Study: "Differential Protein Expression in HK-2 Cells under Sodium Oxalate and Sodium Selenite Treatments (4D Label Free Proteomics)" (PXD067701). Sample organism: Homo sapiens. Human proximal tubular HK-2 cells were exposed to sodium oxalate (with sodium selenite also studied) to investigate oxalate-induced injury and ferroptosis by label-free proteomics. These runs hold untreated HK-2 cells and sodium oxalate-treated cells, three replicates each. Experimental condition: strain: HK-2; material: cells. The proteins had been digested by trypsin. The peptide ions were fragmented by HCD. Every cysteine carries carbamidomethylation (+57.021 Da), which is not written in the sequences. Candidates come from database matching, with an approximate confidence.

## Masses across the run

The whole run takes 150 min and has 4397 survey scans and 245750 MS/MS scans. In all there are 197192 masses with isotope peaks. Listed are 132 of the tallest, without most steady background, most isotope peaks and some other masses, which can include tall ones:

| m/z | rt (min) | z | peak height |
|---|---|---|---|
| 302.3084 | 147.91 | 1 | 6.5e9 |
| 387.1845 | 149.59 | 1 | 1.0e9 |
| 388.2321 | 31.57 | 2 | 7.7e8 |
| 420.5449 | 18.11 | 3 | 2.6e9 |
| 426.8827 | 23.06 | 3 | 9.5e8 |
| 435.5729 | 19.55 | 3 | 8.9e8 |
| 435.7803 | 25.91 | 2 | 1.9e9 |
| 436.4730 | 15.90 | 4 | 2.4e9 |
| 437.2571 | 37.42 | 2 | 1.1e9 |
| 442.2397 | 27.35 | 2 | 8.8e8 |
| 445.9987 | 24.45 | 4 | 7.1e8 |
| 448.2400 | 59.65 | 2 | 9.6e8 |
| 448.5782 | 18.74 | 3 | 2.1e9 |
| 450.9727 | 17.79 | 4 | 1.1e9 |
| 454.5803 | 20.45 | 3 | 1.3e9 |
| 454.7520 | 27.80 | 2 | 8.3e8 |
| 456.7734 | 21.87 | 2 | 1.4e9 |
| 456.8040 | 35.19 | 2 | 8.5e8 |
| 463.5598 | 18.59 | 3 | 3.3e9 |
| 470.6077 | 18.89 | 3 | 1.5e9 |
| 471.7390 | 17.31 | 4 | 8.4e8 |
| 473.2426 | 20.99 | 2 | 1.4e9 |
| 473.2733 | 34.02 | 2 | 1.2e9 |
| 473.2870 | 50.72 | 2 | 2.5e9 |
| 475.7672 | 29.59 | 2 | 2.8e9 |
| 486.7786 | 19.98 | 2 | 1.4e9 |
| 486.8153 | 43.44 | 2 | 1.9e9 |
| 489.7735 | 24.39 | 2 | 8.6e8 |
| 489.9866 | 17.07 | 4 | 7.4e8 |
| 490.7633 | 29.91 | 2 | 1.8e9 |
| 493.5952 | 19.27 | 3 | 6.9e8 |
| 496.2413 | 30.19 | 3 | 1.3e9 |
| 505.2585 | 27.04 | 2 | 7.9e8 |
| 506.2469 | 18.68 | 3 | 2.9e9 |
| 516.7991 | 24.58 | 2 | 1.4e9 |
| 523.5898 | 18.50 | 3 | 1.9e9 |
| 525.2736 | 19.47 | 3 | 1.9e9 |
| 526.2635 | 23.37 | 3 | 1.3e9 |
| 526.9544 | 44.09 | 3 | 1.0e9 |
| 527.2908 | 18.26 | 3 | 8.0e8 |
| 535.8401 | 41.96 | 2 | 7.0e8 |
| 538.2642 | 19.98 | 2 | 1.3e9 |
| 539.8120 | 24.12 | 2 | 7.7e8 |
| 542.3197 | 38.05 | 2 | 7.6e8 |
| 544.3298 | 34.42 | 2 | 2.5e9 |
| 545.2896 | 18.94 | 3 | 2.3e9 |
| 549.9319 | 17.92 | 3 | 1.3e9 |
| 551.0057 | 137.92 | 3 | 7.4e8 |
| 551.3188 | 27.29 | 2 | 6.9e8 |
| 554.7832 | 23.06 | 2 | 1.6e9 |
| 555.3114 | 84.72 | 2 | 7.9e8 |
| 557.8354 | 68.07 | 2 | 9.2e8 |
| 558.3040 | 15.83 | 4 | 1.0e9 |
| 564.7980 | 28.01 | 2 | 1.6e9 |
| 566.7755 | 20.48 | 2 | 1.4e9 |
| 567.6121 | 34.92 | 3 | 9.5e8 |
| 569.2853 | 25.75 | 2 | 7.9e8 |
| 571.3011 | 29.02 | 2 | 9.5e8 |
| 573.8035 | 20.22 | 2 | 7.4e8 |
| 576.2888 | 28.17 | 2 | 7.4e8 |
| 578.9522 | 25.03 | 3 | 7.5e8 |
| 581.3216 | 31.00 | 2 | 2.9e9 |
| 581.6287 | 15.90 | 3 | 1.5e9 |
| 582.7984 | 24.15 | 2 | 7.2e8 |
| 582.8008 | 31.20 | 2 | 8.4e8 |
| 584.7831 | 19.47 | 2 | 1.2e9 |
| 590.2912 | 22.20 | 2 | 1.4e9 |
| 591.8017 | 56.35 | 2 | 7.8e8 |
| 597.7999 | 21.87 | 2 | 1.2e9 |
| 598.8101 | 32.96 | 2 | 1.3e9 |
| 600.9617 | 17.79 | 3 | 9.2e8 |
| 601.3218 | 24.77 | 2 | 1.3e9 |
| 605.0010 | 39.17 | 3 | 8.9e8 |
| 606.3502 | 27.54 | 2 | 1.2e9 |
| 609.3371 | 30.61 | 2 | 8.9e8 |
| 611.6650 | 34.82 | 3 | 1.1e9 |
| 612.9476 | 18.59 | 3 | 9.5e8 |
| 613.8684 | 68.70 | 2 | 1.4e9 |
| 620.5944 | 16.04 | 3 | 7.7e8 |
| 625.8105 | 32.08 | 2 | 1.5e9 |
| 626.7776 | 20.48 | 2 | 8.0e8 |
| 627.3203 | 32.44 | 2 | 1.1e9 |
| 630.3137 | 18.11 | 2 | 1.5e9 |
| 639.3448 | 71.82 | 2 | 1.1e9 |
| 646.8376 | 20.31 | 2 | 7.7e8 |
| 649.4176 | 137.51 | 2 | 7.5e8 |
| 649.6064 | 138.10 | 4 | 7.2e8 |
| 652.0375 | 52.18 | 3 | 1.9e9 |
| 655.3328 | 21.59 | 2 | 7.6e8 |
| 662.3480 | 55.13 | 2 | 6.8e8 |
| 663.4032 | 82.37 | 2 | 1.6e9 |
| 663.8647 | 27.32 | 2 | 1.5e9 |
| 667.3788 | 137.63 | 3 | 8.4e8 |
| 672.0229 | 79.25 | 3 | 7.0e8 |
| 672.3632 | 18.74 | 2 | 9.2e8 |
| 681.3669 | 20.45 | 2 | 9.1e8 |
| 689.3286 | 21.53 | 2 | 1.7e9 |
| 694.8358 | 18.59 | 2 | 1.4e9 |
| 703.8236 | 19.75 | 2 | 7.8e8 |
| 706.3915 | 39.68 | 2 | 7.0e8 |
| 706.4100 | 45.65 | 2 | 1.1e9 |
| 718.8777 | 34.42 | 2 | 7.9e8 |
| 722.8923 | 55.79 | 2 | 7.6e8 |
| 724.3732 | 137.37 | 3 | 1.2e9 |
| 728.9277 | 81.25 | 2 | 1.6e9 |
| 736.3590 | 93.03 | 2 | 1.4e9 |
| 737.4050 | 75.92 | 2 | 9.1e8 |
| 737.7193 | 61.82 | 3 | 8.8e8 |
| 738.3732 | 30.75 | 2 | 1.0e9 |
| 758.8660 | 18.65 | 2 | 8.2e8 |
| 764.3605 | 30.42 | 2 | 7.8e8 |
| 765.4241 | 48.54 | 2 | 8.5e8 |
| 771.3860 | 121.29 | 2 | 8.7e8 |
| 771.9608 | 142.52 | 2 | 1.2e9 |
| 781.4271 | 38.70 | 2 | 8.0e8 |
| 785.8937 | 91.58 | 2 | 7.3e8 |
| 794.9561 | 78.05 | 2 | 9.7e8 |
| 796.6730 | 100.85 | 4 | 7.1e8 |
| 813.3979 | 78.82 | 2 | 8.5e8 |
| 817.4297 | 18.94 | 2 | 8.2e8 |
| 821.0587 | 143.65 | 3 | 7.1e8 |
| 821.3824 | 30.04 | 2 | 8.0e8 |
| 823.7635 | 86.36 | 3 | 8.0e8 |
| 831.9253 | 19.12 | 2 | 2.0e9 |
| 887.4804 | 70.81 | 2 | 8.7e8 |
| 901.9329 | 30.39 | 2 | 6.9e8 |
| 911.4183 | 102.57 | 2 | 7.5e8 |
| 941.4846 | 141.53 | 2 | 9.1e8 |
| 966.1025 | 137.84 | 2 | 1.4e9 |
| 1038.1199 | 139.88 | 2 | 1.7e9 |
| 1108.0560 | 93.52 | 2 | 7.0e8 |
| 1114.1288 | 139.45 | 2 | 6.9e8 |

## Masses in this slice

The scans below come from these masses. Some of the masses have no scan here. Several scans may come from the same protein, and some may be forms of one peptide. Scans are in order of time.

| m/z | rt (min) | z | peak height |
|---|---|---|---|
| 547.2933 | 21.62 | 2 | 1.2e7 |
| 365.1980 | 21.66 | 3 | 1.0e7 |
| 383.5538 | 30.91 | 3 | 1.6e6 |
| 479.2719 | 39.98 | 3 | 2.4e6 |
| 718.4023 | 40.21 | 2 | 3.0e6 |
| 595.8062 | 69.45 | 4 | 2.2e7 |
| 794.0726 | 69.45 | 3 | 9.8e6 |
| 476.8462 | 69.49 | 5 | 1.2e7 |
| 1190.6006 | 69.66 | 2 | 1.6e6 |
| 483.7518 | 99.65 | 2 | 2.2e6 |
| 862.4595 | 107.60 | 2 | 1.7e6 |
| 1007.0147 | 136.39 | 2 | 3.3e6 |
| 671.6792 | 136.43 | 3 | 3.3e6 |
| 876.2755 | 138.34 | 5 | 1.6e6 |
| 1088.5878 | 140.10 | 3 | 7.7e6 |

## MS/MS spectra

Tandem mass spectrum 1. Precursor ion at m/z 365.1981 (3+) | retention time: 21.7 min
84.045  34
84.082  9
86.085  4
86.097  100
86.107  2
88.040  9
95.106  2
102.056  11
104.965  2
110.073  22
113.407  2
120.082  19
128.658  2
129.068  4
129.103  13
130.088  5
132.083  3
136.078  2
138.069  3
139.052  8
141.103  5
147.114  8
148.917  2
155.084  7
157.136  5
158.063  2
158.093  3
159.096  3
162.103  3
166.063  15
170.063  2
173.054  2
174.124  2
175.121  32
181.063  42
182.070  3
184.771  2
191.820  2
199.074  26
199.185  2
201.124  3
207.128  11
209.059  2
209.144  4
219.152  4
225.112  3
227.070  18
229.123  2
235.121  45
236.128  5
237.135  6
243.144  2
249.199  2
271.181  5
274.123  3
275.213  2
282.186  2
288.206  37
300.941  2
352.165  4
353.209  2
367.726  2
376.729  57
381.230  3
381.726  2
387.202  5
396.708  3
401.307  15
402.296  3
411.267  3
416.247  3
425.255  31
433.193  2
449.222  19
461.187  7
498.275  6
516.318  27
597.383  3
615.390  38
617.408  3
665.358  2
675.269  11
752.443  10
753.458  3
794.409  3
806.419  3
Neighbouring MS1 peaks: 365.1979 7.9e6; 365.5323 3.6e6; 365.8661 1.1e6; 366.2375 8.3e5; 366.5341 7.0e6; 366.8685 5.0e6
Proposed peptide: EDPHVDIIR
Confidence in the match: 99%
Protein: Transmembrane protein 43 (TMEM43, Q9BTV4)
Explained peaks: imm E-H2O = 84.045; imm L/I = 86.097; imm D = 88.040; a1 = 102.056; imm H = 110.073; y1-NH3 = 158.093; y1 = 175.121; internal PH-CO = 207.128; internal HV-CO = 209.144; b2-H2O = 227.070; internal PH = 235.121; internal HV = 237.135; y2-NH3 = 271.181; y2 = 288.206; internal HVD = 352.165; y6-H2O 2+ = 367.726; y6 2+ = 376.729; y7-H2O 2+ = 416.247; y7 2+ = 425.255; internal DPHV = 449.222; b4-H2O = 461.187; y4 = 516.318; y5-H2O = 597.383; y5 = 615.390; y6 = 752.443

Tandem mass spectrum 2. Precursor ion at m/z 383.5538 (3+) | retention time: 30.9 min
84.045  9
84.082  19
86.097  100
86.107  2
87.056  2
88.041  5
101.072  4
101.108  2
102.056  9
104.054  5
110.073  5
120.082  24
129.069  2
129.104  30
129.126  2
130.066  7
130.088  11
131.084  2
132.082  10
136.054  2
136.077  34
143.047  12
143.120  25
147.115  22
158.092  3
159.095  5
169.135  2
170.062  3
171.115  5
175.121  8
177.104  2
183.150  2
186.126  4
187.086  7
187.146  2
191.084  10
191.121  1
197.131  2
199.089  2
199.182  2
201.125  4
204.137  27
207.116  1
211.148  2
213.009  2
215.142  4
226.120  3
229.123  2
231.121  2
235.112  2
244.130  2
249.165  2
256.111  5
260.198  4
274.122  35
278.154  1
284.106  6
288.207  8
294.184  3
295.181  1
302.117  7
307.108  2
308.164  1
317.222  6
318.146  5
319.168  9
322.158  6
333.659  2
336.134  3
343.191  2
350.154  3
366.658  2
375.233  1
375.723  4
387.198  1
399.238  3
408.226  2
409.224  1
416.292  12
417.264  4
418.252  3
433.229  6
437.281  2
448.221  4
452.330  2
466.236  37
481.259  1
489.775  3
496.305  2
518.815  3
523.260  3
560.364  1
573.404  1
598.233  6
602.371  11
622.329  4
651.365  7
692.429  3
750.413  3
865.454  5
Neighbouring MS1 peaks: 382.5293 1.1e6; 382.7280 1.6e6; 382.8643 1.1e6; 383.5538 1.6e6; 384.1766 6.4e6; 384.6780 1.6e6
Proposed peptide: GLIDKVDNFK
Confidence in the match: 99%
Protein: Transmembrane protein 43 (TMEM43, Q9BTV4)
Explained peaks: imm K-NH3 = 84.082; imm L/I = 86.097; imm N = 87.056; imm D = 88.041; imm K = 101.108; imm F = 120.082; y1-H2O = 129.104; y1-NH3 = 130.088; a2 = 143.120; y1 = 147.115; b2 = 171.115; y2 = 294.184; y6 2+ = 375.723; y3 = 408.226; y7 2+ = 433.229; y8-NH3 2+ = 481.259; y8 2+ = 489.775; y4 = 523.260; y5 = 622.329; y6 = 750.413; y7 = 865.454

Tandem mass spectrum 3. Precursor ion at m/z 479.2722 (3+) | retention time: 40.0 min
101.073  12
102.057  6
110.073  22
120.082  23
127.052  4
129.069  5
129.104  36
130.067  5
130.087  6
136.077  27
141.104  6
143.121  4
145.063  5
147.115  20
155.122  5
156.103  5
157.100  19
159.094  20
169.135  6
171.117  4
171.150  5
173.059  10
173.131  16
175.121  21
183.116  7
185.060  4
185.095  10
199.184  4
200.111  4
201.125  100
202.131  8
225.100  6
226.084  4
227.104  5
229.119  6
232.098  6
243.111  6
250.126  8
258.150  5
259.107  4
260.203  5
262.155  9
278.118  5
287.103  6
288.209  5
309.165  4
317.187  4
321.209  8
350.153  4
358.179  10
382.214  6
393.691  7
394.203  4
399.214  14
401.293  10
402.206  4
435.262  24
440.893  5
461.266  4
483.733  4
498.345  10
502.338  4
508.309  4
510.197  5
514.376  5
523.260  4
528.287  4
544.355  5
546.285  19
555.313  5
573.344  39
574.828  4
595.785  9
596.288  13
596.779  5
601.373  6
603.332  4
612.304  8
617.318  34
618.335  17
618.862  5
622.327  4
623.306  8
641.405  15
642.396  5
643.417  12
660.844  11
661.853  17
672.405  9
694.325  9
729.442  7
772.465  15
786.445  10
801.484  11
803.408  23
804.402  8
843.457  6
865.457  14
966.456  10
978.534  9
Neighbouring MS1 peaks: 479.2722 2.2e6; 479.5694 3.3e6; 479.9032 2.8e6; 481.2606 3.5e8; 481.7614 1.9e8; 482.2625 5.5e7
Against scan 2, this peptide measures about 287.16 Da heavier. Recurring here: that scan's y1, y4, y5 and y7.
Proposed peptide: LSSGLIDKVDNFK
Confidence in the match: 99%
Protein: Transmembrane protein 43 (TMEM43, Q9BTV4)
Explained peaks: imm F = 120.082; y1-H2O = 129.104; y1-NH3 = 130.087; y1 = 147.115; a2 = 173.131; b2-H2O = 183.116; b2 = 201.125; b2 13C = 202.131; internal SGL = 258.150; y4 = 523.260; y10 2+ = 574.828; y11 2+ = 618.335; y5 = 622.327; y12 2+ = 661.853; y7 = 865.457; y8 = 978.534

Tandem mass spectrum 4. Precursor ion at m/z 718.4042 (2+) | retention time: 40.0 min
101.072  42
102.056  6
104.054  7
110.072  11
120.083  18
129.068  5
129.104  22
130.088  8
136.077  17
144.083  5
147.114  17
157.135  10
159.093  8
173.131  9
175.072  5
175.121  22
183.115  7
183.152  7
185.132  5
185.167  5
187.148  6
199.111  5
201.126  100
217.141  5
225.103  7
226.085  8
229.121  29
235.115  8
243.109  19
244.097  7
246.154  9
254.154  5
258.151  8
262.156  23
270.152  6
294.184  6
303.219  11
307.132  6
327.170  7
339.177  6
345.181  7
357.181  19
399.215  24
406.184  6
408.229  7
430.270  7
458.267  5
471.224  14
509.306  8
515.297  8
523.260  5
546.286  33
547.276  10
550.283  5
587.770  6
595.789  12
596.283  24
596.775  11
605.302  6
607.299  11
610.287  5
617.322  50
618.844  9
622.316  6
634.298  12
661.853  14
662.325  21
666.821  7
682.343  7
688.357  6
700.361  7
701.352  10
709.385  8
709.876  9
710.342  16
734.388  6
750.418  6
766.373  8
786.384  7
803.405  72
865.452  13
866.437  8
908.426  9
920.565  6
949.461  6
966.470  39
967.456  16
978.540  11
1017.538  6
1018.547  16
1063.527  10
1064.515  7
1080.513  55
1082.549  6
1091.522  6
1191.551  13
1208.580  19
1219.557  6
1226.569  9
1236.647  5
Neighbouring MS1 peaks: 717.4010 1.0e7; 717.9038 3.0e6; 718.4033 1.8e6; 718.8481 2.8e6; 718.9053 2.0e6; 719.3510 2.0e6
The same neutral mass as scan 3, in a different charge state and at about the same time. Recurring here: that scan's b2, y1, y4, y7, y8 and y12 2+.
Proposed peptide: LSSGLIDKVDNFK
Confidence in the match: 99%
Protein: Transmembrane protein 43 (TMEM43, Q9BTV4)
Explained peaks: imm F = 120.083; y1-H2O = 129.104; y1-NH3 = 130.088; y1 = 147.114; a2 = 173.131; b2-H2O = 183.115; b2 = 201.126; y2 = 294.184; b4-H2O = 327.170; b4 = 345.181; y3 = 408.229; a5 = 430.270; b5 = 458.267; y4 = 523.260; y5-NH3 = 605.302; y12 2+ = 661.853; y6 = 750.418; y7 = 865.452; y8 = 978.540

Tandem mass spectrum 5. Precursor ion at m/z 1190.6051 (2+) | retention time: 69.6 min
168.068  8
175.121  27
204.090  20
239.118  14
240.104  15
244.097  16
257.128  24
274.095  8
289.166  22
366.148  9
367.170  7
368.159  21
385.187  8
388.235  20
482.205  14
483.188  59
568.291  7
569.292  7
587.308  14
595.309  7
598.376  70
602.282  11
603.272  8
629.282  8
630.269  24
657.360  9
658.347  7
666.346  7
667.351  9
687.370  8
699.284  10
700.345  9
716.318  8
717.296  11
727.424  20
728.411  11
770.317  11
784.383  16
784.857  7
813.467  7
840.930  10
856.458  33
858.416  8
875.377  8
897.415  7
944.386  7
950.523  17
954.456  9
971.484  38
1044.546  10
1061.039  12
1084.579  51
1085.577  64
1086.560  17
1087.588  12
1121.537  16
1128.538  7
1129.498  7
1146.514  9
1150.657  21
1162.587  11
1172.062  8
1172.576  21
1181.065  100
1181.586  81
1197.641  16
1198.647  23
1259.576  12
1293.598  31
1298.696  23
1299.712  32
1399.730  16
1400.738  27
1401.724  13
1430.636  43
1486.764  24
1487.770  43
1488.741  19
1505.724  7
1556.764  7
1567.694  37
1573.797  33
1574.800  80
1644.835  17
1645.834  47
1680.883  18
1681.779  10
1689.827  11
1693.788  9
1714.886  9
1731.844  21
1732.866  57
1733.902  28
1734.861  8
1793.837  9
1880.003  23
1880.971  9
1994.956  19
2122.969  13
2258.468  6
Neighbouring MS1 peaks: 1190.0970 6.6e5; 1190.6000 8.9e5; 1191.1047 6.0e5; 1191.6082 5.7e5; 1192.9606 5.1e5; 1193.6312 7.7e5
Proposed peptide: SGDTLLLLHHGDFSAEEVFHR
Confidence in the match: 90%
Protein: Transmembrane protein 43 (TMEM43, Q9BTV4)
Explained peaks: y1 = 175.121; b6-H2O = 569.292; b6 = 587.308; y5 = 687.370; b8 = 813.467; b9 = 950.523; y18 2+ = 1061.039; b10 = 1087.588; y9 = 1121.537; precursor-H2O 2+ = 1181.586; y11 = 1293.598; y12 = 1430.636; y13 = 1567.694; b16 = 1693.788; y15 = 1793.837

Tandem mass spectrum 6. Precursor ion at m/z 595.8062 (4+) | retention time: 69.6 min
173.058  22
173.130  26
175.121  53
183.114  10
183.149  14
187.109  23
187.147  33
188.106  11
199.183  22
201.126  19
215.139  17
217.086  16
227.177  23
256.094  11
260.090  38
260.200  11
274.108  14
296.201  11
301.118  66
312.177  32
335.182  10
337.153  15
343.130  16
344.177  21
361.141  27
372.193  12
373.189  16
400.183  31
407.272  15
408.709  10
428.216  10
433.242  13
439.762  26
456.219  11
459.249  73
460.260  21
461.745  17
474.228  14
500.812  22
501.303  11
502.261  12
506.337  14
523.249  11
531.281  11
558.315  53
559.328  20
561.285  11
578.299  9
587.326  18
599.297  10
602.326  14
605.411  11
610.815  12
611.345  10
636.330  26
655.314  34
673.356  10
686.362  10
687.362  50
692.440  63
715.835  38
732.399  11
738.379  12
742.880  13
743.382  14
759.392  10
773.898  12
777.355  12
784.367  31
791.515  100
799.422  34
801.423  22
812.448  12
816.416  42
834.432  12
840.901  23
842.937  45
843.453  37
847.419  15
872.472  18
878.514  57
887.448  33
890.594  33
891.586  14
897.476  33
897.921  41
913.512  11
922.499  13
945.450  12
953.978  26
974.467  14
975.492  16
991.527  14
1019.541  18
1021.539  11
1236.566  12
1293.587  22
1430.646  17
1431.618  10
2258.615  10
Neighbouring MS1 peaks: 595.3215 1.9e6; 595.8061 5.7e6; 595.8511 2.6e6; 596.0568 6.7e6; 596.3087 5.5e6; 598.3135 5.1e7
The same neutral mass as scan 5, in a different charge state and at about the same time. Shared peaks include that scan's y1, y5, y11 and y12.
Proposed peptide: SGDTLLLLHHGDFSAEEVFHR
Confidence in the match: 99%
Protein: Transmembrane protein 43 (TMEM43, Q9BTV4)
Explained peaks: y1 = 175.121; b3 = 260.090; y2 = 312.177; y5-H2O 2+ = 335.182; b4-H2O = 343.130; y5 2+ = 344.177; b4 = 361.141; y6-NH3 2+ = 400.183; y6 2+ = 408.709; b5-H2O = 456.219; y3 = 459.249; b5 = 474.228; y13 3+ = 523.249; y4 = 558.315; y9 2+ = 561.285; y16 3+ = 636.330; y5 = 687.362; y12 2+ = 715.835; b14-H2O 2+ = 738.379; b15-H2O 2+ = 773.898; y13 2+ = 784.367; y6 = 816.416; y14 2+ = 840.901; b16 2+ = 847.419; y7 = 887.448; y16-NH3 2+ = 945.450; y16 2+ = 953.978; y8 = 974.467; y10 = 1236.566; y11 = 1293.587; y12 = 1430.646

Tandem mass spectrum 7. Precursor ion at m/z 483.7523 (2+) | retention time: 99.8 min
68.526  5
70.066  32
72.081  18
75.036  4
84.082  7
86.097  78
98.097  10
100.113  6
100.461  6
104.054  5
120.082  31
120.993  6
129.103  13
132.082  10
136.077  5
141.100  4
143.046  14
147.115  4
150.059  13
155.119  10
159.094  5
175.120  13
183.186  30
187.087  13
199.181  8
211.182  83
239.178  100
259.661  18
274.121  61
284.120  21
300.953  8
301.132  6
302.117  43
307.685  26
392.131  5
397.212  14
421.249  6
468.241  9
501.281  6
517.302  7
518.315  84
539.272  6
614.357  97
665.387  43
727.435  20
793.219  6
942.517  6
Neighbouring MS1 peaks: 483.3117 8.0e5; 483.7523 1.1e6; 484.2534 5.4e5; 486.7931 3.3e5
Proposed peptide: DWFPVFR
Confidence in the match: 95%
Protein: Transmembrane protein 43 (TMEM43, Q9BTV4)
Explained peaks: imm P = 70.066; imm V = 72.081; imm F = 120.082; imm W = 159.094; y1 = 175.120; y4 2+ = 259.661; a2 = 274.121; b2 = 302.117; y4 = 518.315; y5 = 665.387

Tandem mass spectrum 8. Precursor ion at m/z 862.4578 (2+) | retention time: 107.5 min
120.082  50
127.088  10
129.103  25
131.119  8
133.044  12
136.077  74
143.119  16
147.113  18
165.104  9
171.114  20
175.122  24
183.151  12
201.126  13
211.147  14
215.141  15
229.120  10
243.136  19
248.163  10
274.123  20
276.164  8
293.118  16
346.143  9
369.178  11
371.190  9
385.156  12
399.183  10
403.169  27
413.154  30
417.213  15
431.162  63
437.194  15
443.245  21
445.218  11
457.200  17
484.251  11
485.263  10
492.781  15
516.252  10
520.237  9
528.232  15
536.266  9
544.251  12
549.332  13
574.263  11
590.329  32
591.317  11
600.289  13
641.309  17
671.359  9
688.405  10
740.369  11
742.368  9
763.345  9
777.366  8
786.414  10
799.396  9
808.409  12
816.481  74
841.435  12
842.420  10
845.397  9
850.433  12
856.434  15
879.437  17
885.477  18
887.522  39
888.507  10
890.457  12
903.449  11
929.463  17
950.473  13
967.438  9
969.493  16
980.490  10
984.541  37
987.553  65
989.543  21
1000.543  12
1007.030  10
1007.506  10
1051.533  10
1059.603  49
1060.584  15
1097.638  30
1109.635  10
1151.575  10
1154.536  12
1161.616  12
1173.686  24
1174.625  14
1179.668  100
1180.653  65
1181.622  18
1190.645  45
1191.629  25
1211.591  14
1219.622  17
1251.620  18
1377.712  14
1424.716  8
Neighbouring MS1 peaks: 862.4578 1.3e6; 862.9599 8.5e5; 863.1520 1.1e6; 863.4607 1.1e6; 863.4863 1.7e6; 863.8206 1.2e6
Proposed peptide: AVESFMATAPFVQIGR
Confidence in the match: 99%
Protein: Transmembrane protein 43 (TMEM43, Q9BTV4)
Explained peaks: imm F = 120.082; a2 = 143.119; b2 = 171.114; y1 = 175.122; b4-H2O = 369.178; b5-H2O = 516.252; y7 = 816.481; y8 = 887.522; y10 = 1059.603; y11 = 1190.645; b12 = 1251.620

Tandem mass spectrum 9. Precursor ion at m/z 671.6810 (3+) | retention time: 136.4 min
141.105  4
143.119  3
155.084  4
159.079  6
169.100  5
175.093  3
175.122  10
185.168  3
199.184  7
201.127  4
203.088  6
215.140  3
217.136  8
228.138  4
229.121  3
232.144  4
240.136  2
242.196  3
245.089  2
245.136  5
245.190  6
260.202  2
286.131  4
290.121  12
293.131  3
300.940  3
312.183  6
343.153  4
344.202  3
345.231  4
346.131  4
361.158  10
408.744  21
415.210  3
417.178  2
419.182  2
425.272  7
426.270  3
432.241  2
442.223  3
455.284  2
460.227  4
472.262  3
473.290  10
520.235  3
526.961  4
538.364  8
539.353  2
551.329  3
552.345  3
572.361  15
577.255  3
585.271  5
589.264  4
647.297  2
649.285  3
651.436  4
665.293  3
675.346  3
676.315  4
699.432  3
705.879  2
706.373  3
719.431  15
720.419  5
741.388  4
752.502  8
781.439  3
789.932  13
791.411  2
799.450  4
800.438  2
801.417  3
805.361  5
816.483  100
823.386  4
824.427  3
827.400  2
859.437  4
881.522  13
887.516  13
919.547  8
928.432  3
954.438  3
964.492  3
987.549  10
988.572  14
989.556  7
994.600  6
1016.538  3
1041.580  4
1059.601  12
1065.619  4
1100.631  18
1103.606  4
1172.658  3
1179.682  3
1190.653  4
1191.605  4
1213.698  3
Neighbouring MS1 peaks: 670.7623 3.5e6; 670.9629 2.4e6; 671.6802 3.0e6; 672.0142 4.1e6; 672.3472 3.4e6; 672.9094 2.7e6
Relative to scan 8, this peptide measures about 289.12 Da heavier. Shared peaks include scan 8's y1, y7, y8, y10 and y11. Moved by the same mass: scan 8's b2 to 460.227 (b5 here).
Proposed peptide: SAMAVESFMATAPFVQIGR
Confidence in the match: 99%
Protein: Transmembrane protein 43 (TMEM43, Q9BTV4)
Explained peaks: internal AP-CO = 141.105; b2 = 159.079; internal AP = 169.100; internal AM-CO = 175.093; y1 = 175.122; internal VE-CO = 201.127; internal AM = 203.088; internal VQ = 228.138; internal VE = 229.121; y2 = 232.144; b3 = 290.121; b4-H2O = 343.153; internal PFV = 344.202; y3 = 345.231; b4 = 361.158; y7 2+ = 408.744; b5-H2O = 442.223; b5 = 460.227; internal PFVQ = 472.262; y4 = 473.290; y5 = 572.361; b6 = 589.264; b7 = 676.315; y6 = 719.431; y7-NH3 = 799.450; b8-H2O = 805.361; y7 = 816.483; b8 = 823.386; y8 = 887.516; y9 = 988.572; y10-H2O = 1041.580; y10 = 1059.601; y11-H2O = 1172.658; y11 = 1190.653

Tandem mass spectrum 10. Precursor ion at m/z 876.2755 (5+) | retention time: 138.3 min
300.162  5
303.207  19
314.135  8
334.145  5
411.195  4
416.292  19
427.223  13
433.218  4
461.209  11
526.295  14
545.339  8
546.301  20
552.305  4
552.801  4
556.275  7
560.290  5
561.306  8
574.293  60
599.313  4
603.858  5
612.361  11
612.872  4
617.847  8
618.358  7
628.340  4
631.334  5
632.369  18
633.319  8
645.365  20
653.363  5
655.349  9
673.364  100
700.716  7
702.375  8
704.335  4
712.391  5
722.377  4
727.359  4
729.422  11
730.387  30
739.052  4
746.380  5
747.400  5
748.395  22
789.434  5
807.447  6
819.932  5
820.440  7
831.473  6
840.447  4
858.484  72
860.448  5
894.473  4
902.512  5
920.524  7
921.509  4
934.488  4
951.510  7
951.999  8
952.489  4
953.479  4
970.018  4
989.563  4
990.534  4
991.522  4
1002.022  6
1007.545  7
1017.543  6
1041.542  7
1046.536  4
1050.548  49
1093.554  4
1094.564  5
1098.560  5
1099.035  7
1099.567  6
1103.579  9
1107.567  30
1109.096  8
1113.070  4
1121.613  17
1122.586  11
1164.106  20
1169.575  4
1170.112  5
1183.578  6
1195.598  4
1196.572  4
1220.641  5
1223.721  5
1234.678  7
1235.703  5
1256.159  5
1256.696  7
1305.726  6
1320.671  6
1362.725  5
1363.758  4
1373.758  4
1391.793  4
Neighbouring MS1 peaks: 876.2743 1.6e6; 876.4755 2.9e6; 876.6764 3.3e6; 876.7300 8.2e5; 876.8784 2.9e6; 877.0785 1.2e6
Proposed peptide: LNLIHSEISNLAGFEVEAIINPTNADIDLKDDLGNTLEKK
Confidence in the match: 99%
Protein: Isoform 2 of Core histone macro-H2A.1 (MACROH2A1, O75367-1)
Explained peaks: b10-H2O 2+ = 552.305; b10 2+ = 561.306; b11 2+ = 617.847; b12 2+ = 653.363; b13-NH3 2+ = 673.364; y7 = 789.434; b7 = 807.447; b15 2+ = 819.932; b15 2+ 13C = 820.440; b16-H2O 2+ = 860.448; y16 2+ = 894.473; b8-H2O = 902.512; b8 = 920.524; y17 2+ = 951.510; b9-NH3 = 990.534; y18 2+ = 1002.022; b9 = 1007.545; y9 = 1017.543; y19-H2O 2+ = 1041.542; y19 2+ = 1050.548; y20-H2O 2+ = 1098.560; y20-NH3 2+ = 1099.035; b10-H2O = 1103.579; y20 2+ = 1107.567; b10 = 1121.613; y21 2+ = 1164.106; y22 2+ = 1220.641; b11 = 1234.678; y23 2+ = 1256.159; b12 = 1305.726; y24 2+ = 1320.671; b13 = 1362.725; y12 = 1373.758

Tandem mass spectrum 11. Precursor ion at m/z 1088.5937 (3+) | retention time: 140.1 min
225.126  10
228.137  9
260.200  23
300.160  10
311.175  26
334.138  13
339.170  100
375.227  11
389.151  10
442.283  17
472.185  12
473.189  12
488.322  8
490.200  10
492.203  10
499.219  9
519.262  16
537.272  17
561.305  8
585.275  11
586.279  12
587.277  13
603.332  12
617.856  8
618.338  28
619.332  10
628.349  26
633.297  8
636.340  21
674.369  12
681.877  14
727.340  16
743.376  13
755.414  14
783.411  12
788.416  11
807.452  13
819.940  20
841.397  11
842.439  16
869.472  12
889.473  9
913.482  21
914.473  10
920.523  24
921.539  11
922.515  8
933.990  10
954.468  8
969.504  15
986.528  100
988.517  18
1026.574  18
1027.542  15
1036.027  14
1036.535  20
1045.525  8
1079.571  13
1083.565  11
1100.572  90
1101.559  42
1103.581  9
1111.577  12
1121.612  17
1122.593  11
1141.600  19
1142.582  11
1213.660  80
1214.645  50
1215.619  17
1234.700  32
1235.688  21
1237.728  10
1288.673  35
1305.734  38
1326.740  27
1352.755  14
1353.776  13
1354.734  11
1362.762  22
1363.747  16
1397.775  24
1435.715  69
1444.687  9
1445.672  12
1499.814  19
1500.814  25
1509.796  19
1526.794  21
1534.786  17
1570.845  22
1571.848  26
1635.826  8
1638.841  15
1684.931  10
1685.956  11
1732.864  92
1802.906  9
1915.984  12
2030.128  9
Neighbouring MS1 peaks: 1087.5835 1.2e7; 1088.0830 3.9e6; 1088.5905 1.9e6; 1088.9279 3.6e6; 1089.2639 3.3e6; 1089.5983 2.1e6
Compared with scan 10, this peptide measures about 1113.58 Da lighter. The peaks in common include scan 10's b7, b8, b10, b10 2+, b11, b11 2+, b12 and b15 2+.
Proposed peptide: LNLIHSEISNLAGFEVEAIINPTNADIDLK
Confidence in the match: 99%
Protein: Isoform 2 of Core histone macro-H2A.1 (MACROH2A1, O75367-1)
Explained peaks: b2 = 228.137; y2 = 260.200; internal VEA = 300.160; y3 = 375.227; y4 = 488.322; internal PTNAD = 499.219; b10 2+ = 561.305; y5 = 603.332; b11 2+ = 617.856; y6 = 674.369; b13 2+ = 681.877; b14 2+ = 755.414; y7 = 788.416; b7 = 807.452; b15 2+ = 819.940; b16 2+ = 869.472; y8 = 889.473; b8 = 920.523; b17 2+ = 933.990; b18 2+ = 969.504; y9 = 986.528; y10 = 1100.572; b10-H2O = 1103.581; b10 = 1121.612; y11 = 1213.660; b11 = 1234.700; b12-NH3 = 1288.673; b12 = 1305.734; y12 = 1326.740; b13 = 1362.762; y13 = 1397.775; b14 = 1509.796; y14 = 1526.794; b15 = 1638.841

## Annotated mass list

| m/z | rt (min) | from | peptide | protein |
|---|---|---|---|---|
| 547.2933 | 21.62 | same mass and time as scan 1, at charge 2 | EDPHVDIIR | TMEM43 |
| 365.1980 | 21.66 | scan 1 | EDPHVDIIR | TMEM43 |
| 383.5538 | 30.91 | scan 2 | GLIDKVDNFK | TMEM43 |
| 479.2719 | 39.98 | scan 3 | LSSGLIDKVDNFK | TMEM43 |
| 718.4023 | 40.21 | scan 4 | LSSGLIDKVDNFK | TMEM43 |
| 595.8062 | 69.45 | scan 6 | SGDTLLLLHHGDFSAEEVFHR | TMEM43 |
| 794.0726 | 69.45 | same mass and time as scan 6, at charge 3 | SGDTLLLLHHGDFSAEEVFHR | TMEM43 |
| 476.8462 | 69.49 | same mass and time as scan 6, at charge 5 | SGDTLLLLHHGDFSAEEVFHR | TMEM43 |
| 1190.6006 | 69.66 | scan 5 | SGDTLLLLHHGDFSAEEVFHR | TMEM43 |
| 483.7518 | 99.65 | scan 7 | DWFPVFR | TMEM43 |
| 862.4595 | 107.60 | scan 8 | AVESFMATAPFVQIGR | TMEM43 |
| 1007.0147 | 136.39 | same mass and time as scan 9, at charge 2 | SAMAVESFMATAPFVQIGR | TMEM43 |
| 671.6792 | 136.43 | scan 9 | SAMAVESFMATAPFVQIGR | TMEM43 |
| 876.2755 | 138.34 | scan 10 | LNLIHSEISNLAGFEVEAIINPTNADIDLKDDLGNTLEKK | MACROH2A1 |
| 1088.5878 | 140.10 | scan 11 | LNLIHSEISNLAGFEVEAIINPTNADIDLK | MACROH2A1 |

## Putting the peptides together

- Scans 1, 2, 3, 4, 5, 6, 7, 8 and 9: 7 peptides of Transmembrane protein 43 (TMEM43, Q9BTV4). These scans cover residues 171-189, 192-204, 212-220, 279-299 and 335-341 of its 400 residues.
- Scans 10 and 11: 2 peptides of Isoform 2 of Core histone macro-H2A.1 (MACROH2A1, O75367-1). These scans cover residues 197-236 of its 372 residues.